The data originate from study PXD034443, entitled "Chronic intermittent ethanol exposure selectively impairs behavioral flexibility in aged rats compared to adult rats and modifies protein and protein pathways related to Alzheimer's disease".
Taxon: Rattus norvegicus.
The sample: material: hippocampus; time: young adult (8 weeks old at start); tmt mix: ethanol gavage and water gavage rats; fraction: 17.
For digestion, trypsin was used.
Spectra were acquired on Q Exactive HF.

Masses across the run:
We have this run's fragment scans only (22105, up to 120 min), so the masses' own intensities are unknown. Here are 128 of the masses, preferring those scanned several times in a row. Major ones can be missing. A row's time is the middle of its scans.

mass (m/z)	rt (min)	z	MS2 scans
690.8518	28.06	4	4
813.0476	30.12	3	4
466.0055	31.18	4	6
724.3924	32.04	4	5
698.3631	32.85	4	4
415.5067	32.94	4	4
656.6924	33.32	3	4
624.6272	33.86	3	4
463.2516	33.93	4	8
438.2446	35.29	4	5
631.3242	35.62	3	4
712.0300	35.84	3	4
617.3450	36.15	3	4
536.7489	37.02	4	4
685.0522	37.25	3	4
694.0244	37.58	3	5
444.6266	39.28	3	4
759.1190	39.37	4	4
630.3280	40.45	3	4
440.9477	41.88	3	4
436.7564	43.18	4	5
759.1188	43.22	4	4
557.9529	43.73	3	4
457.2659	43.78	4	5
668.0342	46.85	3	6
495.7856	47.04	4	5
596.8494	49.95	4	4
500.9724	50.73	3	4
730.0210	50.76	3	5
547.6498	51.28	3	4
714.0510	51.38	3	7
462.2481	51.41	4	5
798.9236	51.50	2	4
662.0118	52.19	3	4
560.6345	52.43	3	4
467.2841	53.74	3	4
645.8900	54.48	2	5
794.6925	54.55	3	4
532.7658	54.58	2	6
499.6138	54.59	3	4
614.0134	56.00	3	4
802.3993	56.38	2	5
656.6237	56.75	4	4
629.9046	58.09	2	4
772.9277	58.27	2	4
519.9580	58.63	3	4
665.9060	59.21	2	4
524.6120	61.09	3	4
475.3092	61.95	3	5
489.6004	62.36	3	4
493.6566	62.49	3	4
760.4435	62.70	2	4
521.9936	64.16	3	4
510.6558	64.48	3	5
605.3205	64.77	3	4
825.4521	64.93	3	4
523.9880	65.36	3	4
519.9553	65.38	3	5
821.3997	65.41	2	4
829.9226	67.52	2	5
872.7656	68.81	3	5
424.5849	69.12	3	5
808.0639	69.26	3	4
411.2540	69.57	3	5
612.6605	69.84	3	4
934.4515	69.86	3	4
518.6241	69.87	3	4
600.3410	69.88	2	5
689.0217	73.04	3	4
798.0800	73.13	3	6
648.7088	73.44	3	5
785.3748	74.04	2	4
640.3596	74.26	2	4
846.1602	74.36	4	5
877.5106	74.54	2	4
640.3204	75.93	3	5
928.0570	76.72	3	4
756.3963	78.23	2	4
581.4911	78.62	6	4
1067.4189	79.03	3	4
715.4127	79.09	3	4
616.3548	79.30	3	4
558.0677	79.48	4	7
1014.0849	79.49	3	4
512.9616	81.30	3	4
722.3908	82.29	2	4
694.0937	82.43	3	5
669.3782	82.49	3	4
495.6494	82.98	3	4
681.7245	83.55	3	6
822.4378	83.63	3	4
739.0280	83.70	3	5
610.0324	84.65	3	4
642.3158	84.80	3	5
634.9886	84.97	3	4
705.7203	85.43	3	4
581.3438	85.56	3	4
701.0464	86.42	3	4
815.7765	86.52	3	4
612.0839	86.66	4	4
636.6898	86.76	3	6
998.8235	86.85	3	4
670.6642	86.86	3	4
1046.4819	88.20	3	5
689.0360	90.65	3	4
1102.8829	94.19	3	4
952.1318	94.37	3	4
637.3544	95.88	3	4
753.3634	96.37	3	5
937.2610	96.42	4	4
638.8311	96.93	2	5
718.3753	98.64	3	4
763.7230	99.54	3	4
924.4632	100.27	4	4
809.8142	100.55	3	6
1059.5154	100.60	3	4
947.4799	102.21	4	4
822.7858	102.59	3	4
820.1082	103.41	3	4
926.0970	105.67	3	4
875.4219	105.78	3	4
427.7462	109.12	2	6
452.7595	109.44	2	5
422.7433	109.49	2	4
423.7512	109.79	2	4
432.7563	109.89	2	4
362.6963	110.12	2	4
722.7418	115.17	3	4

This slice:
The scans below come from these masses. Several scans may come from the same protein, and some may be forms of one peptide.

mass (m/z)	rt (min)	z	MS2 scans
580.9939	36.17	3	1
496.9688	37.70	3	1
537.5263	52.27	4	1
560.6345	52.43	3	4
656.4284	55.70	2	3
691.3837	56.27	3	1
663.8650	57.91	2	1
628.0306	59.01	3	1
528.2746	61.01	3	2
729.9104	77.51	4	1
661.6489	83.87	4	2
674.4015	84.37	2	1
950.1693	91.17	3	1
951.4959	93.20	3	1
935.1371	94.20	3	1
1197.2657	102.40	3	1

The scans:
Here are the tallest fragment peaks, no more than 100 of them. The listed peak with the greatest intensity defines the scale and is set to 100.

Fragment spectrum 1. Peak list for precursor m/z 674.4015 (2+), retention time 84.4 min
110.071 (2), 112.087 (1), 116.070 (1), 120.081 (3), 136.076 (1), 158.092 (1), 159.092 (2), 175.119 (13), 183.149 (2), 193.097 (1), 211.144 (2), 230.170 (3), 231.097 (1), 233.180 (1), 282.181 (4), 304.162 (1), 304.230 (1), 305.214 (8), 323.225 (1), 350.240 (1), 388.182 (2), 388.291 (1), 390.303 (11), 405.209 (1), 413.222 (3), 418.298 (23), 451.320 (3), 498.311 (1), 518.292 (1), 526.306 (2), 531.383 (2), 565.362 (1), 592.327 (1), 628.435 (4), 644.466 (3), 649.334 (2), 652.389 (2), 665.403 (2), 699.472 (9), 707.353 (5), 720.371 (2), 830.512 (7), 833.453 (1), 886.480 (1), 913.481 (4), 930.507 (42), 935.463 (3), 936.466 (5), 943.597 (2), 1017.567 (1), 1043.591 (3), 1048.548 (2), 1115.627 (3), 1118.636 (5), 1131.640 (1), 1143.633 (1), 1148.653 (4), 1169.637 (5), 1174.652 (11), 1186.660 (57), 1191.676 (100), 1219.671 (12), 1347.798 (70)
Proposed peptides: {"(tmtpro)-LPLAMLTER": 0.99}
Protein: Spectrin, beta, non-erythrocytic 4 (Sptbn4, A0A0G2K677)
Fragment assignments:
112.087,R-NH3 immonium
158.092,y1-NH3+
175.119,y1+
282.181,internal PLA
304.162,y2+
305.214,intact tag
388.182,y3-NH3+
390.303,a1+
405.209,y3+
413.222,internal PLAM
418.298,b1+
518.292,y4+
526.306,internal PLAML
628.435,b3+
649.334,y5+
665.403,p-H2O++
699.472,b4+
720.371,y6+
830.512,b5+
833.453,y7+
913.481,y8-NH3+
930.507,y8+
943.597,b6+
1347.798,p+

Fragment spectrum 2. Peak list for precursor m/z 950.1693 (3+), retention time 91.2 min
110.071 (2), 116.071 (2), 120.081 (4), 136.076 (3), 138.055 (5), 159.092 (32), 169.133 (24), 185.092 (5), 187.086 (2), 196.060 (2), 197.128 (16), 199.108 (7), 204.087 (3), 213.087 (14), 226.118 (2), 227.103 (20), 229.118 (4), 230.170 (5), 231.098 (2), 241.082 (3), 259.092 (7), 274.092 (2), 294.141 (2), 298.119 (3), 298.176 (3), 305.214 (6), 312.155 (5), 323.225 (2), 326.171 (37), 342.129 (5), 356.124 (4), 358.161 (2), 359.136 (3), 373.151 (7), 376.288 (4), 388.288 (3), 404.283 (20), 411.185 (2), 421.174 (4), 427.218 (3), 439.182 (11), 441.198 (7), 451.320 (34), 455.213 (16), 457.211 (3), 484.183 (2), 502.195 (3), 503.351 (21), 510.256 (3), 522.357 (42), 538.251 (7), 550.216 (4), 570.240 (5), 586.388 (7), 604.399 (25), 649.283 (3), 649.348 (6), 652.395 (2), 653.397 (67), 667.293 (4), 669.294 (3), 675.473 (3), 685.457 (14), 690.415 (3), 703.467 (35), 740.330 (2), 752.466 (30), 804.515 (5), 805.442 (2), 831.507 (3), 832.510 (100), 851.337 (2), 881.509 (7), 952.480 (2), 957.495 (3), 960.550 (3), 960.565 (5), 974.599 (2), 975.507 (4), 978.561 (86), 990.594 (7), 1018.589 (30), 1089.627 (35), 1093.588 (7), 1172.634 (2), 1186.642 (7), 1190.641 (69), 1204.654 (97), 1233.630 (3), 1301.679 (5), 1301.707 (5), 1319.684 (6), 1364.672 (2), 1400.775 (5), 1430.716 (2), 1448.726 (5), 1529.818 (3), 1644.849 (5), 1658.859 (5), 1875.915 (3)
Proposed peptides: {"(tmtpro)-VVTVEWADPVEEPDPEVMAK(tmtpro)": 0.99}
Protein: Heterogeneous nuclear ribonucleoprotein Q (Hnrnpr, Q566E4)
Fragment assignments:
159.092,W immonium
169.133,internal PV-CO
185.092,internal DP-CO
197.128,internal PV
199.108,internal EP-CO
213.087,internal DP
227.103,internal EP
229.118,internal VE
231.098,internal EE-CO
241.082,internal EE-H2O
259.092,internal EE
305.214,intact tag
312.155,internal DPV
326.171,internal PVE
342.129,internal EPD
358.161,internal VEE
373.151,internal WAD
376.288,a1+
404.283,b1+
439.182,internal EPDP
441.198,internal DPVE
451.320,y1+
455.213,internal PVEE
457.211,internal PEVM
502.195,internal EWAD
503.351,b2+
522.357,y2+
538.251,internal PDPEV
586.388,b3-H2O+
604.399,b3+
653.397,y3+
667.293,internal PVEEPD
669.294,internal PDPEVM
675.473,a4+
685.457,b4-H2O+
703.467,b4+
752.466,y4+
804.515,a5+
832.510,b5+
881.509,y5+
960.550,y6-H2O+
978.561,y6+
990.594,a6+
1018.589,b6+
1089.627,b7+
1093.588,y7+
1172.634,y8-H2O+
1186.642,b8-H2O+
1190.641,y8+
1204.654,b8+
1301.679,y9-H2O+
1301.707,b9+
1319.684,y9+
1400.775,b10+
1430.716,y10-H2O+
1448.726,y10+
1529.818,b11+
1644.849,y12+
1658.859,b12+

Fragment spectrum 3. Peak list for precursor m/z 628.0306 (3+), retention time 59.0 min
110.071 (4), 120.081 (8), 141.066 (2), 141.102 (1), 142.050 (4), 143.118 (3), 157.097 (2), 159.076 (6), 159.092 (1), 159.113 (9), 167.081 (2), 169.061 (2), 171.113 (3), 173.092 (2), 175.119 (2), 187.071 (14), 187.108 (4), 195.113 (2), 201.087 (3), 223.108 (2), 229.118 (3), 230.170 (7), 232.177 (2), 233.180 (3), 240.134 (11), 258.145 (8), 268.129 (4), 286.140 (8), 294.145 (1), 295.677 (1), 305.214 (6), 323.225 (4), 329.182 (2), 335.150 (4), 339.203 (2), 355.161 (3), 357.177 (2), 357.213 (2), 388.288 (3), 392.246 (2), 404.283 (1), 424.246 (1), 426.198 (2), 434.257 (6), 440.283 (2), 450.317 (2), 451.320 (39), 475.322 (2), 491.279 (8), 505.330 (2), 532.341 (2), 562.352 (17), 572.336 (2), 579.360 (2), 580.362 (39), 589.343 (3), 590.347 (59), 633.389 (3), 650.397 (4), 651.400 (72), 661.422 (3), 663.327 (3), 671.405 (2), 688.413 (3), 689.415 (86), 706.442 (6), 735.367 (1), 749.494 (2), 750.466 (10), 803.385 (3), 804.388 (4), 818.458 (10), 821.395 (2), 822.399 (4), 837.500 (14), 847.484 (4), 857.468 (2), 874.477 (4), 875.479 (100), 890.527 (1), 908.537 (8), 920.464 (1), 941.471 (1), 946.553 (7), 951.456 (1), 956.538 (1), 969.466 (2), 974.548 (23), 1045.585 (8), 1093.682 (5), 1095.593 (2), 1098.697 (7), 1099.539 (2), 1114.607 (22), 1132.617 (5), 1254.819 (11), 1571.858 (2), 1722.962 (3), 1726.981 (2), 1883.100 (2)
Proposed peptides: {"(tmtpro)-EGVVQ(deam)GVASVAEK(tmtpro)": 0.99}
Protein: Beta-synuclein (Sncb, Q63754)
Fragment assignments:
141.066,internal AS-H2O
143.118,internal VA-CO
157.097,internal GV
159.076,internal AS
159.113,internal SV-CO
171.113,internal VA
173.092,internal AE-CO
187.071,internal Q(deam)G
187.108,internal SV
201.087,internal AE
229.118,internal VQ(deam)
240.134,internal VAS-H2O
258.145,internal VAS
286.140,internal VQ(deam)G
305.214,intact tag
329.182,internal ASVA
357.177,internal Q(deam)GVA
357.213,internal VASV
434.257,b1+
451.320,y1+
491.279,b2+
562.352,a3+
572.336,b3-H2O+
580.362,y2+
590.347,b3+
633.389,y3-H2O+
651.400,y3+
661.422,a4+
671.405,b4-H2O+
689.415,b4+
750.466,y4+
818.458,b5+
837.500,y5+
847.484,a6+
857.468,b6-H2O+
875.479,b6+
890.527,y6-H2O+
908.537,y6+
946.553,a7+
956.538,b7-H2O+
974.548,b7+
1045.585,b8+
1114.607,b9-H2O+
1132.617,b9+

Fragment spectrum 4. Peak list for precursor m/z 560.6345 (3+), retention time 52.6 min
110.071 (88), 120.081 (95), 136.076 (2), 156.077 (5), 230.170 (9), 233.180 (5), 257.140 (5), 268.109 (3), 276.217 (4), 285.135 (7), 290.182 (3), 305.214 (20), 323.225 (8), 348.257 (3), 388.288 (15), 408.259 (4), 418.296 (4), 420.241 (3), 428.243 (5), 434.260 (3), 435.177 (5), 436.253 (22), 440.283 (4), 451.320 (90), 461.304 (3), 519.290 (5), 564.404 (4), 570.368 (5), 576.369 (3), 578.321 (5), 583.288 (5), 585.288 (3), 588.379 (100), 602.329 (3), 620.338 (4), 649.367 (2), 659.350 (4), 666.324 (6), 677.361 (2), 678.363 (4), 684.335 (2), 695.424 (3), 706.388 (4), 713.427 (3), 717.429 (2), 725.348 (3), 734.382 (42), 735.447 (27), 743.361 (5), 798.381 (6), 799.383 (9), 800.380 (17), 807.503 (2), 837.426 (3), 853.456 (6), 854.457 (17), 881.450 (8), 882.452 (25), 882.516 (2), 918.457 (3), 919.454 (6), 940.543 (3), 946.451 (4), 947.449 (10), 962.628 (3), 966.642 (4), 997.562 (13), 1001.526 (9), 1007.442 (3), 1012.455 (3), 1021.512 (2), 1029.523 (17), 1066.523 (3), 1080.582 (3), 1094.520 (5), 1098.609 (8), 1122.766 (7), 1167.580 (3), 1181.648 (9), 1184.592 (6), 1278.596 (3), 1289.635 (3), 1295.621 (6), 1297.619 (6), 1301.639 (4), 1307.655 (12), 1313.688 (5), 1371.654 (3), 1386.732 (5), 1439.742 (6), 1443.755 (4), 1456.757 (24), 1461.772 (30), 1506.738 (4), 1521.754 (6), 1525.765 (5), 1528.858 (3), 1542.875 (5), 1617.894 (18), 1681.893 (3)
Proposed peptides: {"(tmtpro)-MM(ox)TGGFFHK(tmtpro)": 0.98}
Protein: 4-aminobutyrate aminotransferase, mitochondrial (Abat, P50554)
Fragment assignments:
110.071,H immonium
120.081,F immonium
257.140,internal FH-CO
285.135,internal FH
305.214,intact tag
408.259,a1+
436.253,b1+
451.320,y1+
519.290,b2-CH4SO+
570.368,y2-H2O+
583.288,b2+
588.379,y2+
620.338,b3-CH4SO+
666.324,b3-H2O+
677.361,b4-CH4SO+
684.335,b3+
734.382,b5-CH4SO+
735.447,y3+
798.381,b5+
881.450,b6-CH4SO+
882.516,y4+
1080.582,y7-NH3+

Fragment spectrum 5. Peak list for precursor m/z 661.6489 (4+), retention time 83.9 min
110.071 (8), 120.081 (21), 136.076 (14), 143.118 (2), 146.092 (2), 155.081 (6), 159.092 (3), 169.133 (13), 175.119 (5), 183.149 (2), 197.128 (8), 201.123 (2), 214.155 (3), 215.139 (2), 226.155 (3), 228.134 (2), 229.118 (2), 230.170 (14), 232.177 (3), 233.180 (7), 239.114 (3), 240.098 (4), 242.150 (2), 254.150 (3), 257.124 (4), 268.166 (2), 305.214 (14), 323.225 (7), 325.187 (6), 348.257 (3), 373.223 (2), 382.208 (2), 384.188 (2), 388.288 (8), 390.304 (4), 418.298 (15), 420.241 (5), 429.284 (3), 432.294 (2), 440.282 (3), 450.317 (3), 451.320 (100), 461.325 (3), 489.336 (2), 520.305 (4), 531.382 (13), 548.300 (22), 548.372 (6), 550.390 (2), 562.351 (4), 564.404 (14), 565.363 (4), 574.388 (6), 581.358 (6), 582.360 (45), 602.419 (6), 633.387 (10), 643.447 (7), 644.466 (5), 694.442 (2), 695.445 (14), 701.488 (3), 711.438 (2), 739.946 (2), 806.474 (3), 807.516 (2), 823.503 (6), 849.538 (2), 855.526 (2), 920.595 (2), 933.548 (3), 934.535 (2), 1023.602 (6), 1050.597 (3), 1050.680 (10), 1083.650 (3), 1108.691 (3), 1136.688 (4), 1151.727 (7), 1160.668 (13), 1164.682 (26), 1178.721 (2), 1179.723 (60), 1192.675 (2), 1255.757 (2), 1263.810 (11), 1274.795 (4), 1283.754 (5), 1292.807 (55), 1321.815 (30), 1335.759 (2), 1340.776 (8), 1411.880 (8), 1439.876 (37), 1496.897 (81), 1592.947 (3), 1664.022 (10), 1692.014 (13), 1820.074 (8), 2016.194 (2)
Proposed peptides: {"(tmtpro)-IAK(tmtpro)EEIFGPVQQIMK(tmtpro)": 0.99}
Protein: Aldehyde dehydrogenase 1A1 (Aldh1a1, P51647) (or a close relative)
Fragment assignments:
120.081,F immonium
155.081,internal GP
169.133,internal PV-CO
197.128,internal PV
214.155,internal QI-CO
228.134,internal VQ
242.150,internal QI
254.150,internal GPV
257.124,internal QQ
305.214,intact tag
325.187,internal PVQ
382.208,internal GPVQ
390.304,a1+
418.298,b1+
451.320,y1+
461.325,b3++
489.336,b2+
562.351,internal K(tmtpro)E
581.358,b5-H2O++
582.360,y2+
633.387,internal AK(tmtpro)E
695.445,y3+
711.438,b7-H2O++
739.946,b8-H2O++
806.474,y4-NH3+
823.503,y4+
934.535,y5-NH3+
1050.680,b4+
1151.727,a5+
1179.723,b5+
1274.795,b6-H2O+
1292.807,b6+
1411.880,a7+
1439.876,b7+
1496.897,b8+

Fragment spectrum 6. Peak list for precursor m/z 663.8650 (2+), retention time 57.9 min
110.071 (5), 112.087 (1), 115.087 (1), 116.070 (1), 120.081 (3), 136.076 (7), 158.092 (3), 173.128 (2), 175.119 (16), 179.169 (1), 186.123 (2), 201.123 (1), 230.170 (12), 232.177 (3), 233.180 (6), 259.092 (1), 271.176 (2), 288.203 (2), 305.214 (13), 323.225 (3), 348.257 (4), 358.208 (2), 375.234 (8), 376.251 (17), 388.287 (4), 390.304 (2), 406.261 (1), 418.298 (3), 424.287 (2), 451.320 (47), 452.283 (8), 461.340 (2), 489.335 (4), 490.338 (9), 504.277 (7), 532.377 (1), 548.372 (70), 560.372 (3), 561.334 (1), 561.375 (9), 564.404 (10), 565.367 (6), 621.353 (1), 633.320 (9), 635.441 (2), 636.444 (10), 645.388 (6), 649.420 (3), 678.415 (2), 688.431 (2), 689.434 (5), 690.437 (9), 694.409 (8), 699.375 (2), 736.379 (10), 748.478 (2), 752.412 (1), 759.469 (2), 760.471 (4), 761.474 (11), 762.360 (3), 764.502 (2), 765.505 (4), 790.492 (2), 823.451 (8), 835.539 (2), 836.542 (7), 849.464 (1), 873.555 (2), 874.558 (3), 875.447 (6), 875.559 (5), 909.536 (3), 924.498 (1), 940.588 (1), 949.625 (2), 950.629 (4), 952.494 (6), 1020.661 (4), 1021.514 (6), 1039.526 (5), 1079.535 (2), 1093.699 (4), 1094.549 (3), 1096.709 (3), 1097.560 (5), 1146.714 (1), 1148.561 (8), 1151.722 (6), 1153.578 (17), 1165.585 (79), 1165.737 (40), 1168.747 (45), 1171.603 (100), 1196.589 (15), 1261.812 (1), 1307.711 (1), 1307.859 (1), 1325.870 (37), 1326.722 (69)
Proposed peptides: {"(tmtpro)-FIEEESLR": 0.90}
Protein: FERRY endosomal RAB5 effector complex subunit 3 (Ferry3, D4A770)
Fragment assignments:
112.087,R-NH3 immonium
120.081,F immonium
158.092,y1-NH3+
175.119,y1+
271.176,y2-NH3+
288.203,y2+
305.214,intact tag
358.208,y3-NH3+
375.234,y3+
424.287,a1+
452.283,b1+
504.277,y4+
565.367,b2+
633.320,y5+
694.409,b3+
762.360,y6+
823.451,b4+
875.447,y7+
924.498,a5+
952.494,b5+
1021.514,b6-H2O+
1039.526,b6+
1326.722,p+

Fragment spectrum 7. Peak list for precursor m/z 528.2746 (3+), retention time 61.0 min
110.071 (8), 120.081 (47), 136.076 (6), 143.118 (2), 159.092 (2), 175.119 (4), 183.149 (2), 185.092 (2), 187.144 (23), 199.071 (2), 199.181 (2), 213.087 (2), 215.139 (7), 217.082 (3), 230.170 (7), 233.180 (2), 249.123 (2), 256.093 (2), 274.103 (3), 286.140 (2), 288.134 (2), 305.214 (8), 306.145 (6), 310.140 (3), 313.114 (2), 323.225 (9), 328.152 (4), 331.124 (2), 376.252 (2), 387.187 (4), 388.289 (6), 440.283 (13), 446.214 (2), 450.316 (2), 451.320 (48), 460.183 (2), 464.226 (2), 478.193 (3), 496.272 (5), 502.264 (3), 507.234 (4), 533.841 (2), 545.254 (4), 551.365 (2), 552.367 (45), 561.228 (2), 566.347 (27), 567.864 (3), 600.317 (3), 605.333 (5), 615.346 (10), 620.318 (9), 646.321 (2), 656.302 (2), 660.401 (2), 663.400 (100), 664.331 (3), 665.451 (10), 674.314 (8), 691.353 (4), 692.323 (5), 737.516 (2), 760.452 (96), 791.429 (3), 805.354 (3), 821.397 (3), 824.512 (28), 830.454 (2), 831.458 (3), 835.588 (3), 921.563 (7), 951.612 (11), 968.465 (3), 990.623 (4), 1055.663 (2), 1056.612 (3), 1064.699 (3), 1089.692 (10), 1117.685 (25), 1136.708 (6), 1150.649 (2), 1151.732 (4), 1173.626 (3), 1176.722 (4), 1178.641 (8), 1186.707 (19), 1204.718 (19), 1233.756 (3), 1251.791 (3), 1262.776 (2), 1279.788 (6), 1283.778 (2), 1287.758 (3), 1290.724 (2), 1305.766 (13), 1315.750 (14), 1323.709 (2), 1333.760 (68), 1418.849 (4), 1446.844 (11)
Proposed peptides: {"TLGDTGFMPPDK(tmtpro)": 0.99}
Protein: Serine/threonine-protein phosphatase PGAM5, mitochondrial (Pgam5, Q562B5)
Fragment assignments:
120.081,F immonium
185.092,internal PD-CO
187.144,a2+
199.071,internal DT-H2O
213.087,internal PD
215.139,b2+
217.082,internal DT
256.093,internal GDT-H2O
274.103,internal GDT
286.140,internal LGD
288.134,internal TGF-H2O
305.214,intact tag
306.145,internal TGF
310.140,internal PPD
331.124,internal GDTG
387.187,b4+
451.320,y1+
545.254,b6+
566.347,y2+
663.400,y3+
664.331,a7+
674.314,b7-H2O+
692.323,b7+
760.452,y4+
805.354,b8-H2O+

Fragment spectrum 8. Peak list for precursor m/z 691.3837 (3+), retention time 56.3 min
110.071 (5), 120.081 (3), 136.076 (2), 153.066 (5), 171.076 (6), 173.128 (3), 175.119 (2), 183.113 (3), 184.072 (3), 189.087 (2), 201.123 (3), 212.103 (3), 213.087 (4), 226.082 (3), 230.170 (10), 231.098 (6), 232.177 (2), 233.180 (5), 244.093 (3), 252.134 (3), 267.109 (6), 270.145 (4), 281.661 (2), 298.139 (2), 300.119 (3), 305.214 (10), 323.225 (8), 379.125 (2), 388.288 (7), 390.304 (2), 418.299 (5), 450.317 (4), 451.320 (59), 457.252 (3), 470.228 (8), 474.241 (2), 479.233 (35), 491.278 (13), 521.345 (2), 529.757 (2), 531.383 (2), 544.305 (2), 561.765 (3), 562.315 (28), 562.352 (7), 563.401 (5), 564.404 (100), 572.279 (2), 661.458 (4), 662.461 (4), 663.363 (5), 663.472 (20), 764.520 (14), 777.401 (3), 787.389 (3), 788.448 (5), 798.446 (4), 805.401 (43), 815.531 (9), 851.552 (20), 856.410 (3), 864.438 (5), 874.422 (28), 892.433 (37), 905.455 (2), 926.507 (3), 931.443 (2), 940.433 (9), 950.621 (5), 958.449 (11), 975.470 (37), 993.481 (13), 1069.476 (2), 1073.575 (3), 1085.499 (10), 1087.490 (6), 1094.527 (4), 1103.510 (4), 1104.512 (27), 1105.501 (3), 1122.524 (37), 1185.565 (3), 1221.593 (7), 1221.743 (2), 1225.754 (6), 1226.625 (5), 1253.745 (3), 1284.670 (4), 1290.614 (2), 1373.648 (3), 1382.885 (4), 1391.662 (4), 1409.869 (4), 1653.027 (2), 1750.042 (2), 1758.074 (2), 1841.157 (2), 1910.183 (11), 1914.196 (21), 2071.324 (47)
Proposed peptides: {"(tmtpro)-GEAENSTEVSTVLK(tmtpro)": 0.99}
Protein: Serine/threonine-protein kinase N1 (Pkn1, Q63433)
Fragment assignments:
171.076,internal ST-H2O
173.128,internal TV-CO
183.113,internal TV-H2O
189.087,internal ST
201.123,internal TV
213.087,internal TE-H2O
226.082,internal EN-H2O
231.098,internal TE
244.093,internal EN
305.214,intact tag
451.320,y1+
491.278,b2+
544.305,b3-H2O+
562.315,b3+
564.404,y2+
663.472,y3+
764.520,y4+
777.401,a5+
787.389,b5-H2O+
805.401,b5+
851.552,y5+
864.438,a6+
874.422,b6-H2O+
892.433,b6+
950.621,y6+
975.470,b7-H2O+
993.481,b7+
1094.527,a8+
1104.512,b8-H2O+
1105.501,b8-NH3+
1122.524,b8+
1221.593,b9+
1290.614,b10-H2O+
1391.662,b11-H2O+

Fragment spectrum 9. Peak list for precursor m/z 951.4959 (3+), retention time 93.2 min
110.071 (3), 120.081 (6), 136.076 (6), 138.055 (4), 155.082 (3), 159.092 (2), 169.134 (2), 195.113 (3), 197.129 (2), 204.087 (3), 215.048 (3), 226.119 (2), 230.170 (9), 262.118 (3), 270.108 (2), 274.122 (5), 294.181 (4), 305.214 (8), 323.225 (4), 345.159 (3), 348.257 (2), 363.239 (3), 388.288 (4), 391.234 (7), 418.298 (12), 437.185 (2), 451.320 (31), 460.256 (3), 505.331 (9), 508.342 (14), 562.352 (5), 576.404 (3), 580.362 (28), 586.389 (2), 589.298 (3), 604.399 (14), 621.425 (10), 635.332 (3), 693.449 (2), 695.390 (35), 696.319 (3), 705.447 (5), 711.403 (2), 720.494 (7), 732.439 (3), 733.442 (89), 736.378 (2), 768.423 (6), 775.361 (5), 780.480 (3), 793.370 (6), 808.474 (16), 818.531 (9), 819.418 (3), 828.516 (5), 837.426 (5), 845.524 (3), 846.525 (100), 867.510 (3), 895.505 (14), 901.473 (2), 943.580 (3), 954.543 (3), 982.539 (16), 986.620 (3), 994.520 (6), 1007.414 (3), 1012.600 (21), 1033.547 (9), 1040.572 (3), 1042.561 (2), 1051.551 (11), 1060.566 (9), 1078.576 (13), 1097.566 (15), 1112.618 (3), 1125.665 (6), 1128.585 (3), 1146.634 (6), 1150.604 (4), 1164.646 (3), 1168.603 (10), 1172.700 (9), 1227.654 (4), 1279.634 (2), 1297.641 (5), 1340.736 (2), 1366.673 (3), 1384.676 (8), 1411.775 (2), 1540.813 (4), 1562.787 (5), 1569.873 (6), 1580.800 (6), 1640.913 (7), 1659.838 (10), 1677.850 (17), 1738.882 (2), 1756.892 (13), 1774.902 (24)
Proposed peptides: {"(tmtpro)-GSADTTITISDEDFM(ox)EVVLGK(tmtpro)": 0.90}
Protein: Peroxisomal multifunctional enzyme type 2 (Hsd17b4, P97852)
Fragment assignments:
120.081,F immonium
305.214,intact tag
451.320,y1+
508.342,y2+
604.399,y3-NH3+
621.425,y3+
635.332,b4+
720.494,y4+
736.378,b5+
819.418,b6-H2O+
837.426,b6+
1033.547,b8-H2O+
1051.551,b8+
1146.634,b9-H2O+
1164.646,b9+

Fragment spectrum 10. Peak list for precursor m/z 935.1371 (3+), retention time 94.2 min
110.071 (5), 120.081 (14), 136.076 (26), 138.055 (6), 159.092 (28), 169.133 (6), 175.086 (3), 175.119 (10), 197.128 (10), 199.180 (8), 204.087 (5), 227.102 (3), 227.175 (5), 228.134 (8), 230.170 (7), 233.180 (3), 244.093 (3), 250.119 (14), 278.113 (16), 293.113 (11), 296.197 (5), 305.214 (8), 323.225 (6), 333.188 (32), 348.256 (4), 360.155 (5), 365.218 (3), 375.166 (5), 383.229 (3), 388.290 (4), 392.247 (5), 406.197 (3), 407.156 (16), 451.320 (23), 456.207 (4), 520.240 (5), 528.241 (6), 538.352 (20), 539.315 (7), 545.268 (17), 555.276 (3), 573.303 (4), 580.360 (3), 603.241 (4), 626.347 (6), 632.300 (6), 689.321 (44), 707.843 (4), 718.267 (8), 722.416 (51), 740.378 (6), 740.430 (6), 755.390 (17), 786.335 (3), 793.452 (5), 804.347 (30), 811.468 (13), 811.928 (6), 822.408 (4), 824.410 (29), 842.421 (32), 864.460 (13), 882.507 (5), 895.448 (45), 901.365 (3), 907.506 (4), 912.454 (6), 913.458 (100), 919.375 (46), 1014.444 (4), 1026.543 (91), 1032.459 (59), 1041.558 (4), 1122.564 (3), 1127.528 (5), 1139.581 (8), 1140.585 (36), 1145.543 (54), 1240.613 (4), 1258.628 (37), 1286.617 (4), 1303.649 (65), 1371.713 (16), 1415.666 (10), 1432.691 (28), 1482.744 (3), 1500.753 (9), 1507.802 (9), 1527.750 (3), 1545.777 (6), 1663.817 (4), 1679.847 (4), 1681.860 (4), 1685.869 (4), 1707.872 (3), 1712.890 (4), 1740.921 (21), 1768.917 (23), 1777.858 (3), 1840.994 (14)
Proposed peptides: {"(tmtpro)-SFSESAINYEIIIIDDGSPDGTR": 0.99}
Protein: Dolichol-phosphate mannosyltransferase subunit 1 (rCG_32280, A6JXN6)
Fragment assignments:
120.081,F immonium
136.076,Y immonium
175.119,y1+
199.180,internal II-CO
227.175,internal II
228.134,internal IN
250.119,internal NY-CO
278.113,internal NY
293.113,internal YE
305.214,intact tag
333.188,y3+
392.247,b1+
406.197,internal YEI
407.156,internal NYE
520.240,internal INYE
528.241,y5-NH3+
539.315,b2+
545.268,y5+
626.347,b3+
632.300,y6+
689.321,y7+
755.390,b4+
786.335,y8-H2O+
804.347,y8+
824.410,b5-H2O+
842.421,b5+
895.448,b6-H2O+
901.365,y9-H2O+
913.458,b6+
919.375,y9+
1014.444,y10-H2O+
1026.543,b7+
1032.459,y10+
1127.528,y11-H2O+
1140.585,b8+
1145.543,y11+
1240.613,y12-H2O+
1258.628,y12+
1286.617,b9-NH3+
1303.649,b9+
1371.713,y13+
1415.666,b10-NH3+
1432.691,b10+
1482.744,y14-H2O+
1500.753,y14+
1545.777,b11+
1663.817,y15+
1777.858,y16+

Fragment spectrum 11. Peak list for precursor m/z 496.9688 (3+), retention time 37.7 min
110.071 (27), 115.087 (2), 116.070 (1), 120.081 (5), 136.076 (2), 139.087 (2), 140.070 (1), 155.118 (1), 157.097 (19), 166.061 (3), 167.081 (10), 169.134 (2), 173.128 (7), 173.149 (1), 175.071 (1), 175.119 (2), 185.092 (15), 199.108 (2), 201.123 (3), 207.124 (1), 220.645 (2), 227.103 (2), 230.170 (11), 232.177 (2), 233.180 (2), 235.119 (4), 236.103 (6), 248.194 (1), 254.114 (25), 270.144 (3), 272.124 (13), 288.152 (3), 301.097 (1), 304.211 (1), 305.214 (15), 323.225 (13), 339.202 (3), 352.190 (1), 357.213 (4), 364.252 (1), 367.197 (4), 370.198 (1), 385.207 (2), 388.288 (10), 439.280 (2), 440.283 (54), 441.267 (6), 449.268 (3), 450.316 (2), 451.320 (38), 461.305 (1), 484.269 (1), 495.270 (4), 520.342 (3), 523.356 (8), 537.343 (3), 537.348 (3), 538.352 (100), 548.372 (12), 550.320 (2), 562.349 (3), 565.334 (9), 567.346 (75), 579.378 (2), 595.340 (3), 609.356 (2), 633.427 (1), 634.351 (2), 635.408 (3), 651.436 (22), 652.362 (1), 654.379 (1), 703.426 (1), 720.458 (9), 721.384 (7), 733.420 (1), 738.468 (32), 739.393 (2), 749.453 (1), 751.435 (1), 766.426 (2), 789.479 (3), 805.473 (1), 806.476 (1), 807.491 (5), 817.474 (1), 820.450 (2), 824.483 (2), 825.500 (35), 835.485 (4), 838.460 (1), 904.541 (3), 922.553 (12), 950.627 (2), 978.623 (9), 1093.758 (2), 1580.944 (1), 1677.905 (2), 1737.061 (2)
Proposed peptides: {"(tmtpro)-VYPSSLSK(tmtpro)": 0.99}
Protein: Cullin-associated NEDD8-dissociated protein 1 (Cand1, P97536)
Fragment assignments:
136.076,Y immonium
157.097,internal PS-CO
167.081,internal PS-H2O
173.128,internal SL-CO
175.071,internal SS
185.092,internal PS
201.123,internal SL
254.114,internal PSS-H2O
272.124,internal PSS
305.214,intact tag
385.207,internal PSSL
451.320,y1+
520.342,y2-H2O+
538.352,y2+
567.346,b2+
633.427,y3-H2O+
651.436,y3+
720.458,y4-H2O+
733.420,b4-H2O+
738.468,y4+
751.435,b4+
807.491,y5-H2O+
820.450,b5-H2O+
825.500,y5+
838.460,b5+
904.541,y6-H2O+
922.553,y6+

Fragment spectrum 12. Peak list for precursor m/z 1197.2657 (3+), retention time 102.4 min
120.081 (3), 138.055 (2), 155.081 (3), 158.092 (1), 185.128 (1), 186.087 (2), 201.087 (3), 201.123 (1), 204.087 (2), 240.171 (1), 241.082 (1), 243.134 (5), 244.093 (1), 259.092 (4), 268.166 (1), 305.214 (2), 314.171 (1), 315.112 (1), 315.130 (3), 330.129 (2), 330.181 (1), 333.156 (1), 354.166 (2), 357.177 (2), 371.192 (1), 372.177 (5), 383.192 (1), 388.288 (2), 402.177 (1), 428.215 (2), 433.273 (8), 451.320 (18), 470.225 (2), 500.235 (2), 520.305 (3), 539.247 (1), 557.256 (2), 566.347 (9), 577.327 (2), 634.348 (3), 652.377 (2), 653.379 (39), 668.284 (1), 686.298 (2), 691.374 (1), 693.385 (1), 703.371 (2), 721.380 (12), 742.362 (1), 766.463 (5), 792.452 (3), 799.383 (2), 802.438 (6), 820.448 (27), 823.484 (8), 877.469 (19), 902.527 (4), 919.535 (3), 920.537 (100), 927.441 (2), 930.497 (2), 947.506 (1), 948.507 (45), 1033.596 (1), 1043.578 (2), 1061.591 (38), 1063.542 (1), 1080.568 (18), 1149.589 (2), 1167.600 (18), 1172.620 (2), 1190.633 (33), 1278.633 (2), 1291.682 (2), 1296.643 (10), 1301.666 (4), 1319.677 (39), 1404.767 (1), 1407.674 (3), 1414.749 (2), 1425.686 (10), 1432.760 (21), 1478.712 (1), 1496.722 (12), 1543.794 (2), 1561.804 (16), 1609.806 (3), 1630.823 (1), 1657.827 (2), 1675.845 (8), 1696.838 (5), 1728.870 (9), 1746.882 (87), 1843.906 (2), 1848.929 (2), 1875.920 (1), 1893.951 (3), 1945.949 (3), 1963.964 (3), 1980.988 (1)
Proposed peptides: {"(tmtpro)-QSGGSVGALEELENAFSLAEESC(cam)PGISDK(tmtpro)": 0.99}
Protein: a variant or close relative of Serine/threonine-protein kinase 24 (Stk24, B0LT89)
Fragment assignments:
120.081,F immonium
155.081,internal PG
158.092,internal NA-CO
185.128,internal AL
186.087,internal NA
201.087,internal AE
201.123,internal SL
241.082,internal EE-H2O
243.134,internal LE
244.093,internal EN
259.092,internal EE
268.166,internal PGI
305.214,intact tag
314.171,internal ALE
315.112,internal C(cam)PG
315.130,internal ENA
330.129,internal AEE
333.156,internal NAF
354.166,internal LEE-H2O
357.177,internal LEN
371.192,internal GALE
372.177,internal LEE
428.215,internal LENA
433.273,b1+
451.320,y1+
470.225,internal PGISD
520.305,b2+
566.347,y2+
577.327,b3+
634.348,b4+
653.379,y3+
693.385,a5+
703.371,b5-H2O+
721.380,b5+
766.463,y4+
792.452,a6+
802.438,b6-H2O+
820.448,b6+
823.484,y5+
877.469,b7+
902.527,y6-H2O+
920.537,y6+
930.497,b8-H2O+
948.507,b8+
1033.596,a9+
1043.578,b9-H2O+
1061.591,b9+
1063.542,y7-NH3+
1080.568,y7+
1149.589,y8-H2O+
1167.600,y8+
1172.620,b10-H2O+
1190.633,b10+
1278.633,y9-H2O+
1291.682,a11+
1296.643,y9+
1301.666,b11-H2O+
1319.677,b11+
1404.767,a12+
1407.674,y10-H2O+
1414.749,b12-H2O+
1425.686,y10+
1432.760,b12+
1478.712,y25++
1496.722,y11+
1543.794,b13-H2O+
1561.804,b13+
1609.806,y12+
1657.827,b14-H2O+
1675.845,b14+
1696.838,y13+
1728.870,b15-H2O+
1746.882,b15+
1843.906,y14+
1893.951,b16+
1963.964,b17-NH3+
1980.988,b17+

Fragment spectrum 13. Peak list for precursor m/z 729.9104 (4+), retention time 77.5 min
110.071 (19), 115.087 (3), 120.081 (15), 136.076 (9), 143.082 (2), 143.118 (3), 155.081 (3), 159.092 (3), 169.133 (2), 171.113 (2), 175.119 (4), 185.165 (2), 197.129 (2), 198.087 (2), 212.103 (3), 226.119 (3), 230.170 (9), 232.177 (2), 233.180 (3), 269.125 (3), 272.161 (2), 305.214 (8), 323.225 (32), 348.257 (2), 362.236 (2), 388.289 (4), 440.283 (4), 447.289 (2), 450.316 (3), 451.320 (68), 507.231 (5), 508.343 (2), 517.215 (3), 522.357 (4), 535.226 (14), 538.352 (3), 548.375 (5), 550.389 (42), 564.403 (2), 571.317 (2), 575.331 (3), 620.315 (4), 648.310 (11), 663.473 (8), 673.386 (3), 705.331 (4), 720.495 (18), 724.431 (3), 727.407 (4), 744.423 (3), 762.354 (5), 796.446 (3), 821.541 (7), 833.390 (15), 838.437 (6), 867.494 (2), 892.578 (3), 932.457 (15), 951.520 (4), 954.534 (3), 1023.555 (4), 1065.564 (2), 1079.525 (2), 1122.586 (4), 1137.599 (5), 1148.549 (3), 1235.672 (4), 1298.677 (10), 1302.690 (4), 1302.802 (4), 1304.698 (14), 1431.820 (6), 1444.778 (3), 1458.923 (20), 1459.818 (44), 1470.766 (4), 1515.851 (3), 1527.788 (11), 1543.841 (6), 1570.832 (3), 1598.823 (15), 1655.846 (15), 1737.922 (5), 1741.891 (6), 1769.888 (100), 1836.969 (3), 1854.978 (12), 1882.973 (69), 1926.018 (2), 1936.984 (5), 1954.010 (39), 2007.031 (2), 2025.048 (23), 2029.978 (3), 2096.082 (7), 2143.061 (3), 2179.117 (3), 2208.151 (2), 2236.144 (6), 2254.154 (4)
Proposed peptides: {"(tmtpro)-EQAS(-h2o)HLGGAVFSGAGNIAAATGLVK(tmtpro)": 0.40, "(tmtpro)-E(-h2o)QASHLGGAVFSGAGNIAAATGLVK(tmtpro)": 0.25, "(tmtpro)-EQASHLGGAVFS(-h2o)GAGNIAAATGLVK(tmtpro)": 0.15}
The site of the modification is ambiguous.
Protein: Beta-synuclein (Sncb, Q63754)
Fragment assignments (first sequence):
110.071,H immonium
115.087,internal AA-CO
120.081,F immonium
143.082,internal AA
143.118,internal LG-CO
171.113,internal LG
269.125,internal QAS(-h2o)
272.161,internal TGL
305.214,intact tag
451.320,y1+
550.389,y2+
663.473,y3+
720.495,y4+
821.541,y5+
892.578,y6+
1137.599,b9+
1470.766,b12+
1527.788,b13+
1570.832,a14+
1598.823,b14+
1655.846,b15+
1741.891,a16+
1769.888,b16+
1854.978,a17+
1882.973,b17+
1926.018,a18+
1936.984,b18-NH3+
1954.010,b18+
2007.031,b19-H2O+
2025.048,b19+
2096.082,b20+
2179.117,b21-H2O+
2236.144,b22-H2O+
2254.154,b22+

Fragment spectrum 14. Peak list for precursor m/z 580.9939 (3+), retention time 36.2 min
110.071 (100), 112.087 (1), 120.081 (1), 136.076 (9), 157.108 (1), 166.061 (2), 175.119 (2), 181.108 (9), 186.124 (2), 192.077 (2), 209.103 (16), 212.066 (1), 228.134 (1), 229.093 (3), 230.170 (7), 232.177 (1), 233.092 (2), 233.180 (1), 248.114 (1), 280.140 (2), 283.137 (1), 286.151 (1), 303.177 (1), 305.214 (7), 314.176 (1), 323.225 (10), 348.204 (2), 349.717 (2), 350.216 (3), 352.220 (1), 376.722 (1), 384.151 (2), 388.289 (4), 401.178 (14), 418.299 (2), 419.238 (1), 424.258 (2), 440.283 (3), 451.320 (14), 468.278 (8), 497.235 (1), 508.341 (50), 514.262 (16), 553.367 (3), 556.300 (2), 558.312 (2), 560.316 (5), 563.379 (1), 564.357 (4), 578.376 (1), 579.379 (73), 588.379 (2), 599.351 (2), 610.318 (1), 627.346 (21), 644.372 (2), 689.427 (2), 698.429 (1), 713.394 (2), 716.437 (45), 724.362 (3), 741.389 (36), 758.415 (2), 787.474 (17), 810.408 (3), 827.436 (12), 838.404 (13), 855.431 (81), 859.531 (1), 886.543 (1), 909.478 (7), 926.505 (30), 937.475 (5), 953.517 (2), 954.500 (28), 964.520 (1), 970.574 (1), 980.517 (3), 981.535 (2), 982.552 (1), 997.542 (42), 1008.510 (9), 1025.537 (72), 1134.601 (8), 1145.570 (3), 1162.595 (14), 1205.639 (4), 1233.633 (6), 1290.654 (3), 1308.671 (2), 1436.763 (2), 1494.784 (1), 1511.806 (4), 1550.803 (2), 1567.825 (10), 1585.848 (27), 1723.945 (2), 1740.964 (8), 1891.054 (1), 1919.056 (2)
Proposed peptides: {"REDLLNNVAHAGK(tmtpro)": 0.99}
Protein: 4-aminobutyrate aminotransferase, mitochondrial (Abat, P50554)
Fragment assignments:
110.071,H immonium
112.087,R-NH3 immonium
181.108,internal AH-CO
209.103,internal AH
228.134,internal LN
229.093,internal NN
280.140,internal AHA
286.151,b2+
305.214,intact tag
314.176,b5++
384.151,b3-NH3+
401.178,b3+
451.320,y1+
497.235,b4-NH3+
508.341,y2+
514.262,b4+
579.379,y3+
599.351,a5+
610.318,b5-NH3+
627.346,b5+
698.429,y4-H2O+
713.394,a6+
716.437,y4+
724.362,b6-NH3+
741.389,b6+
787.474,y5+
827.436,a7+
838.404,b7-NH3+
855.431,b7+
886.543,y6+
926.505,a8+
937.475,b8-NH3+
954.500,b8+
997.542,a9+
1008.510,b9-NH3+
1025.537,b9+
1134.601,a10+
1145.570,b10-NH3+
1162.595,b10+
1205.639,a11+
1233.633,b11+
1290.654,b12+
1740.964,p+

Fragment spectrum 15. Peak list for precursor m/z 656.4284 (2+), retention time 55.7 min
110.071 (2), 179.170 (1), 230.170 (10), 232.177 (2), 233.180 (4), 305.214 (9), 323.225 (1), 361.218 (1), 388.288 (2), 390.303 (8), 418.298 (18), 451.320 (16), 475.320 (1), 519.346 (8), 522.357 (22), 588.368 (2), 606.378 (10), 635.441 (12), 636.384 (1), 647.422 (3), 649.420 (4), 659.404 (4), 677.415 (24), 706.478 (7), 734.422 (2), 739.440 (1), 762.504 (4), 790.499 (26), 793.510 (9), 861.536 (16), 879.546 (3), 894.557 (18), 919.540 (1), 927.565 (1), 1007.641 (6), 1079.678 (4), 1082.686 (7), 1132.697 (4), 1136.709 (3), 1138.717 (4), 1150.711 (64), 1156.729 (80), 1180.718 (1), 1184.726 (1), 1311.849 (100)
Proposed peptides: {"(tmtpro)-LTSAIAK(tmtpro)": 0.90, "(tmtpro)-LTSALAK(tmtpro)": 0.05}
Mass alone cannot separate the I and L versions.
Protein: Cullin-associated NEDD8-dissociated protein 1 (Cand1, P97536)
Fragment assignments (first sequence):
305.214,intact tag
390.303,a1+
418.298,b1+
451.320,y1+
519.346,b2+
522.357,y2+
588.368,b3-H2O+
606.378,b3+
635.441,y3+
647.422,p-H2O++
649.420,a4+
659.404,b4-H2O+
677.415,b4+
706.478,y4+
762.504,a5+
790.499,b5+
793.510,y5+
861.536,b6+
894.557,y6+
1311.849,p+

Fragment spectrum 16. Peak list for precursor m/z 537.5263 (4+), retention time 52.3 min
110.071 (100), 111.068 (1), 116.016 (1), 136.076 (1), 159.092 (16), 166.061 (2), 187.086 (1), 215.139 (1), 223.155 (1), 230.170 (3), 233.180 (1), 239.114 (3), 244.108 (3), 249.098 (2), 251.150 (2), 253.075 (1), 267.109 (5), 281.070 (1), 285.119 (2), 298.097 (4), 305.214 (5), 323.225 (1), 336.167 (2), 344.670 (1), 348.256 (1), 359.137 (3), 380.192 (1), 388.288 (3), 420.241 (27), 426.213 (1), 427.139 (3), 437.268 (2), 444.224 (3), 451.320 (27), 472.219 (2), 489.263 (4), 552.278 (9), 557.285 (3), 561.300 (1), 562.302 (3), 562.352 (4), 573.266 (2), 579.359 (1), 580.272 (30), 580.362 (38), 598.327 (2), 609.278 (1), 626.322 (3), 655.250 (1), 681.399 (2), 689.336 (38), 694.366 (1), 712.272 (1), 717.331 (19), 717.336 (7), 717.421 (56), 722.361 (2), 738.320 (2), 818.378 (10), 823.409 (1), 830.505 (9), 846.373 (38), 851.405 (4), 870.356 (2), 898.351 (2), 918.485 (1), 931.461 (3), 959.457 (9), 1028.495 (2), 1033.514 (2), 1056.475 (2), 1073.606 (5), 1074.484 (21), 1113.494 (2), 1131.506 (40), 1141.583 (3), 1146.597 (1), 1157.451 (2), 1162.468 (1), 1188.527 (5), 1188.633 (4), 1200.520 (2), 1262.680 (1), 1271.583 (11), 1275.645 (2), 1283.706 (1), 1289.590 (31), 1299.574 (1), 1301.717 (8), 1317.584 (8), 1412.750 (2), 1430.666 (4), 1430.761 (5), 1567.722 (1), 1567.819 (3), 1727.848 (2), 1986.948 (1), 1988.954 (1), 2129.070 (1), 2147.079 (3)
Proposed peptides: {"(tmtpro)-DC(cam)HELDGWIHEK(tmtpro)": 0.99}
Protein: Spectrin, beta, non-erythrocytic 4 (Sptbn4, A0A0G2K677)
Fragment assignments:
110.071,H immonium
159.092,W immonium
223.155,internal IH-CO
239.114,internal HE-CO
244.108,internal GW
249.098,internal HE-H2O
251.150,internal IH
267.109,internal HE
298.097,internal C(cam)H
305.214,intact tag
359.137,internal DGW
380.192,internal HEL
420.241,b1+
427.139,internal C(cam)HE
451.320,y1+
472.219,internal LDGW
552.278,a2+
562.352,y2-H2O+
580.272,b2+
580.362,y2+
689.336,a3+
717.331,b3+
717.421,y3+
818.378,a4+
830.505,y4+
846.373,b4+
931.461,a5+
959.457,b5+
1056.475,b6-H2O+
1073.606,y6+
1074.484,b6+
1113.494,b7-H2O+
1131.506,b7+
1188.633,y7+
1283.706,y8-H2O+
1289.590,a8+
1299.574,b8-H2O+
1301.717,y8+
1317.584,b8+
1412.750,y9-H2O+
1430.666,b9+
1430.761,y9+
1567.722,b10+
1567.819,y10+
1727.848,y11+
2147.079,p+

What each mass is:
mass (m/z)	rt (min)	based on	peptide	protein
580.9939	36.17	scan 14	REDLLNNVAHAGK(tmtpro)	Abat
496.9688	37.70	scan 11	(tmtpro)-VYPSSLSK(tmtpro)	Cand1
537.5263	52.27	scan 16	(tmtpro)-DC(cam)HELDGWIHEK(tmtpro)	Sptbn4
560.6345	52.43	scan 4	(tmtpro)-MM(ox)TGGFFHK(tmtpro)	Abat
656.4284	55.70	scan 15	(tmtpro)-LTSAIAK(tmtpro)	Cand1
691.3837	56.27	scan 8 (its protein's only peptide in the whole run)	(tmtpro)-GEAENSTEVSTVLK(tmtpro)	Pkn1 (rests on one peptide)
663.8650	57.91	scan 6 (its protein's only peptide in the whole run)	(tmtpro)-FIEEESLR	Ferry3 (rests on one peptide)
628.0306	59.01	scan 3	(tmtpro)-EGVVQ(deam)GVASVAEK(tmtpro)	Sncb
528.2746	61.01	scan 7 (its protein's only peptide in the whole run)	TLGDTGFMPPDK(tmtpro)	Pgam5 (rests on one peptide)
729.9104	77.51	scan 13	(tmtpro)-EQAS(-h2o)HLGGAVFSGAGNIAAATGLVK(tmtpro) (site uncertain)	Sncb
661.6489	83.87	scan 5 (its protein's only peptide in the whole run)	(tmtpro)-IAK(tmtpro)EEIFGPVQQIMK(tmtpro)	Aldh1a1 (or a close relative) (rests on one peptide)
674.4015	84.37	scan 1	(tmtpro)-LPLAMLTER	Sptbn4
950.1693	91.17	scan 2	(tmtpro)-VVTVEWADPVEEPDPEVMAK(tmtpro)	Hnrnpr
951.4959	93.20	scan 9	(tmtpro)-GSADTTITISDEDFM(ox)EVVLGK(tmtpro)	Hsd17b4
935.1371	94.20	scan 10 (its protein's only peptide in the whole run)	(tmtpro)-SFSESAINYEIIIIDDGSPDGTR	Dolichol-phosphate mannosyltransferase subunit 1 (A6JXN6) (rests on one peptide)
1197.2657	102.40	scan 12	(tmtpro)-QSGGSVGALEELENAFSLAEESC(cam)PGISDK(tmtpro)	a variant or close relative of Stk24

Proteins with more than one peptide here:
- Scans 1 and 16: 2 peptides of Spectrin, beta, non-erythrocytic 4 (Sptbn4, A0A0G2K677). These scans cover residues 1357-1368 and 1579-1587 of its 2609 residues.
- Scans 3 and 13: 2 peptides of Beta-synuclein (Sncb, Q63754). These scans cover residues 46-58 and 61-85 of its 137 residues.
- Scans 4 and 14: 2 peptides of 4-aminobutyrate aminotransferase, mitochondrial (Abat, P50554). These scans cover residues 359-367 and 401-413 of its 500 residues.
- Scans 11 and 15: 2 peptides of Cullin-associated NEDD8-dissociated protein 1 (Cand1, P97536). These scans cover residues 138-144 and 722-729 of its 1230 residues.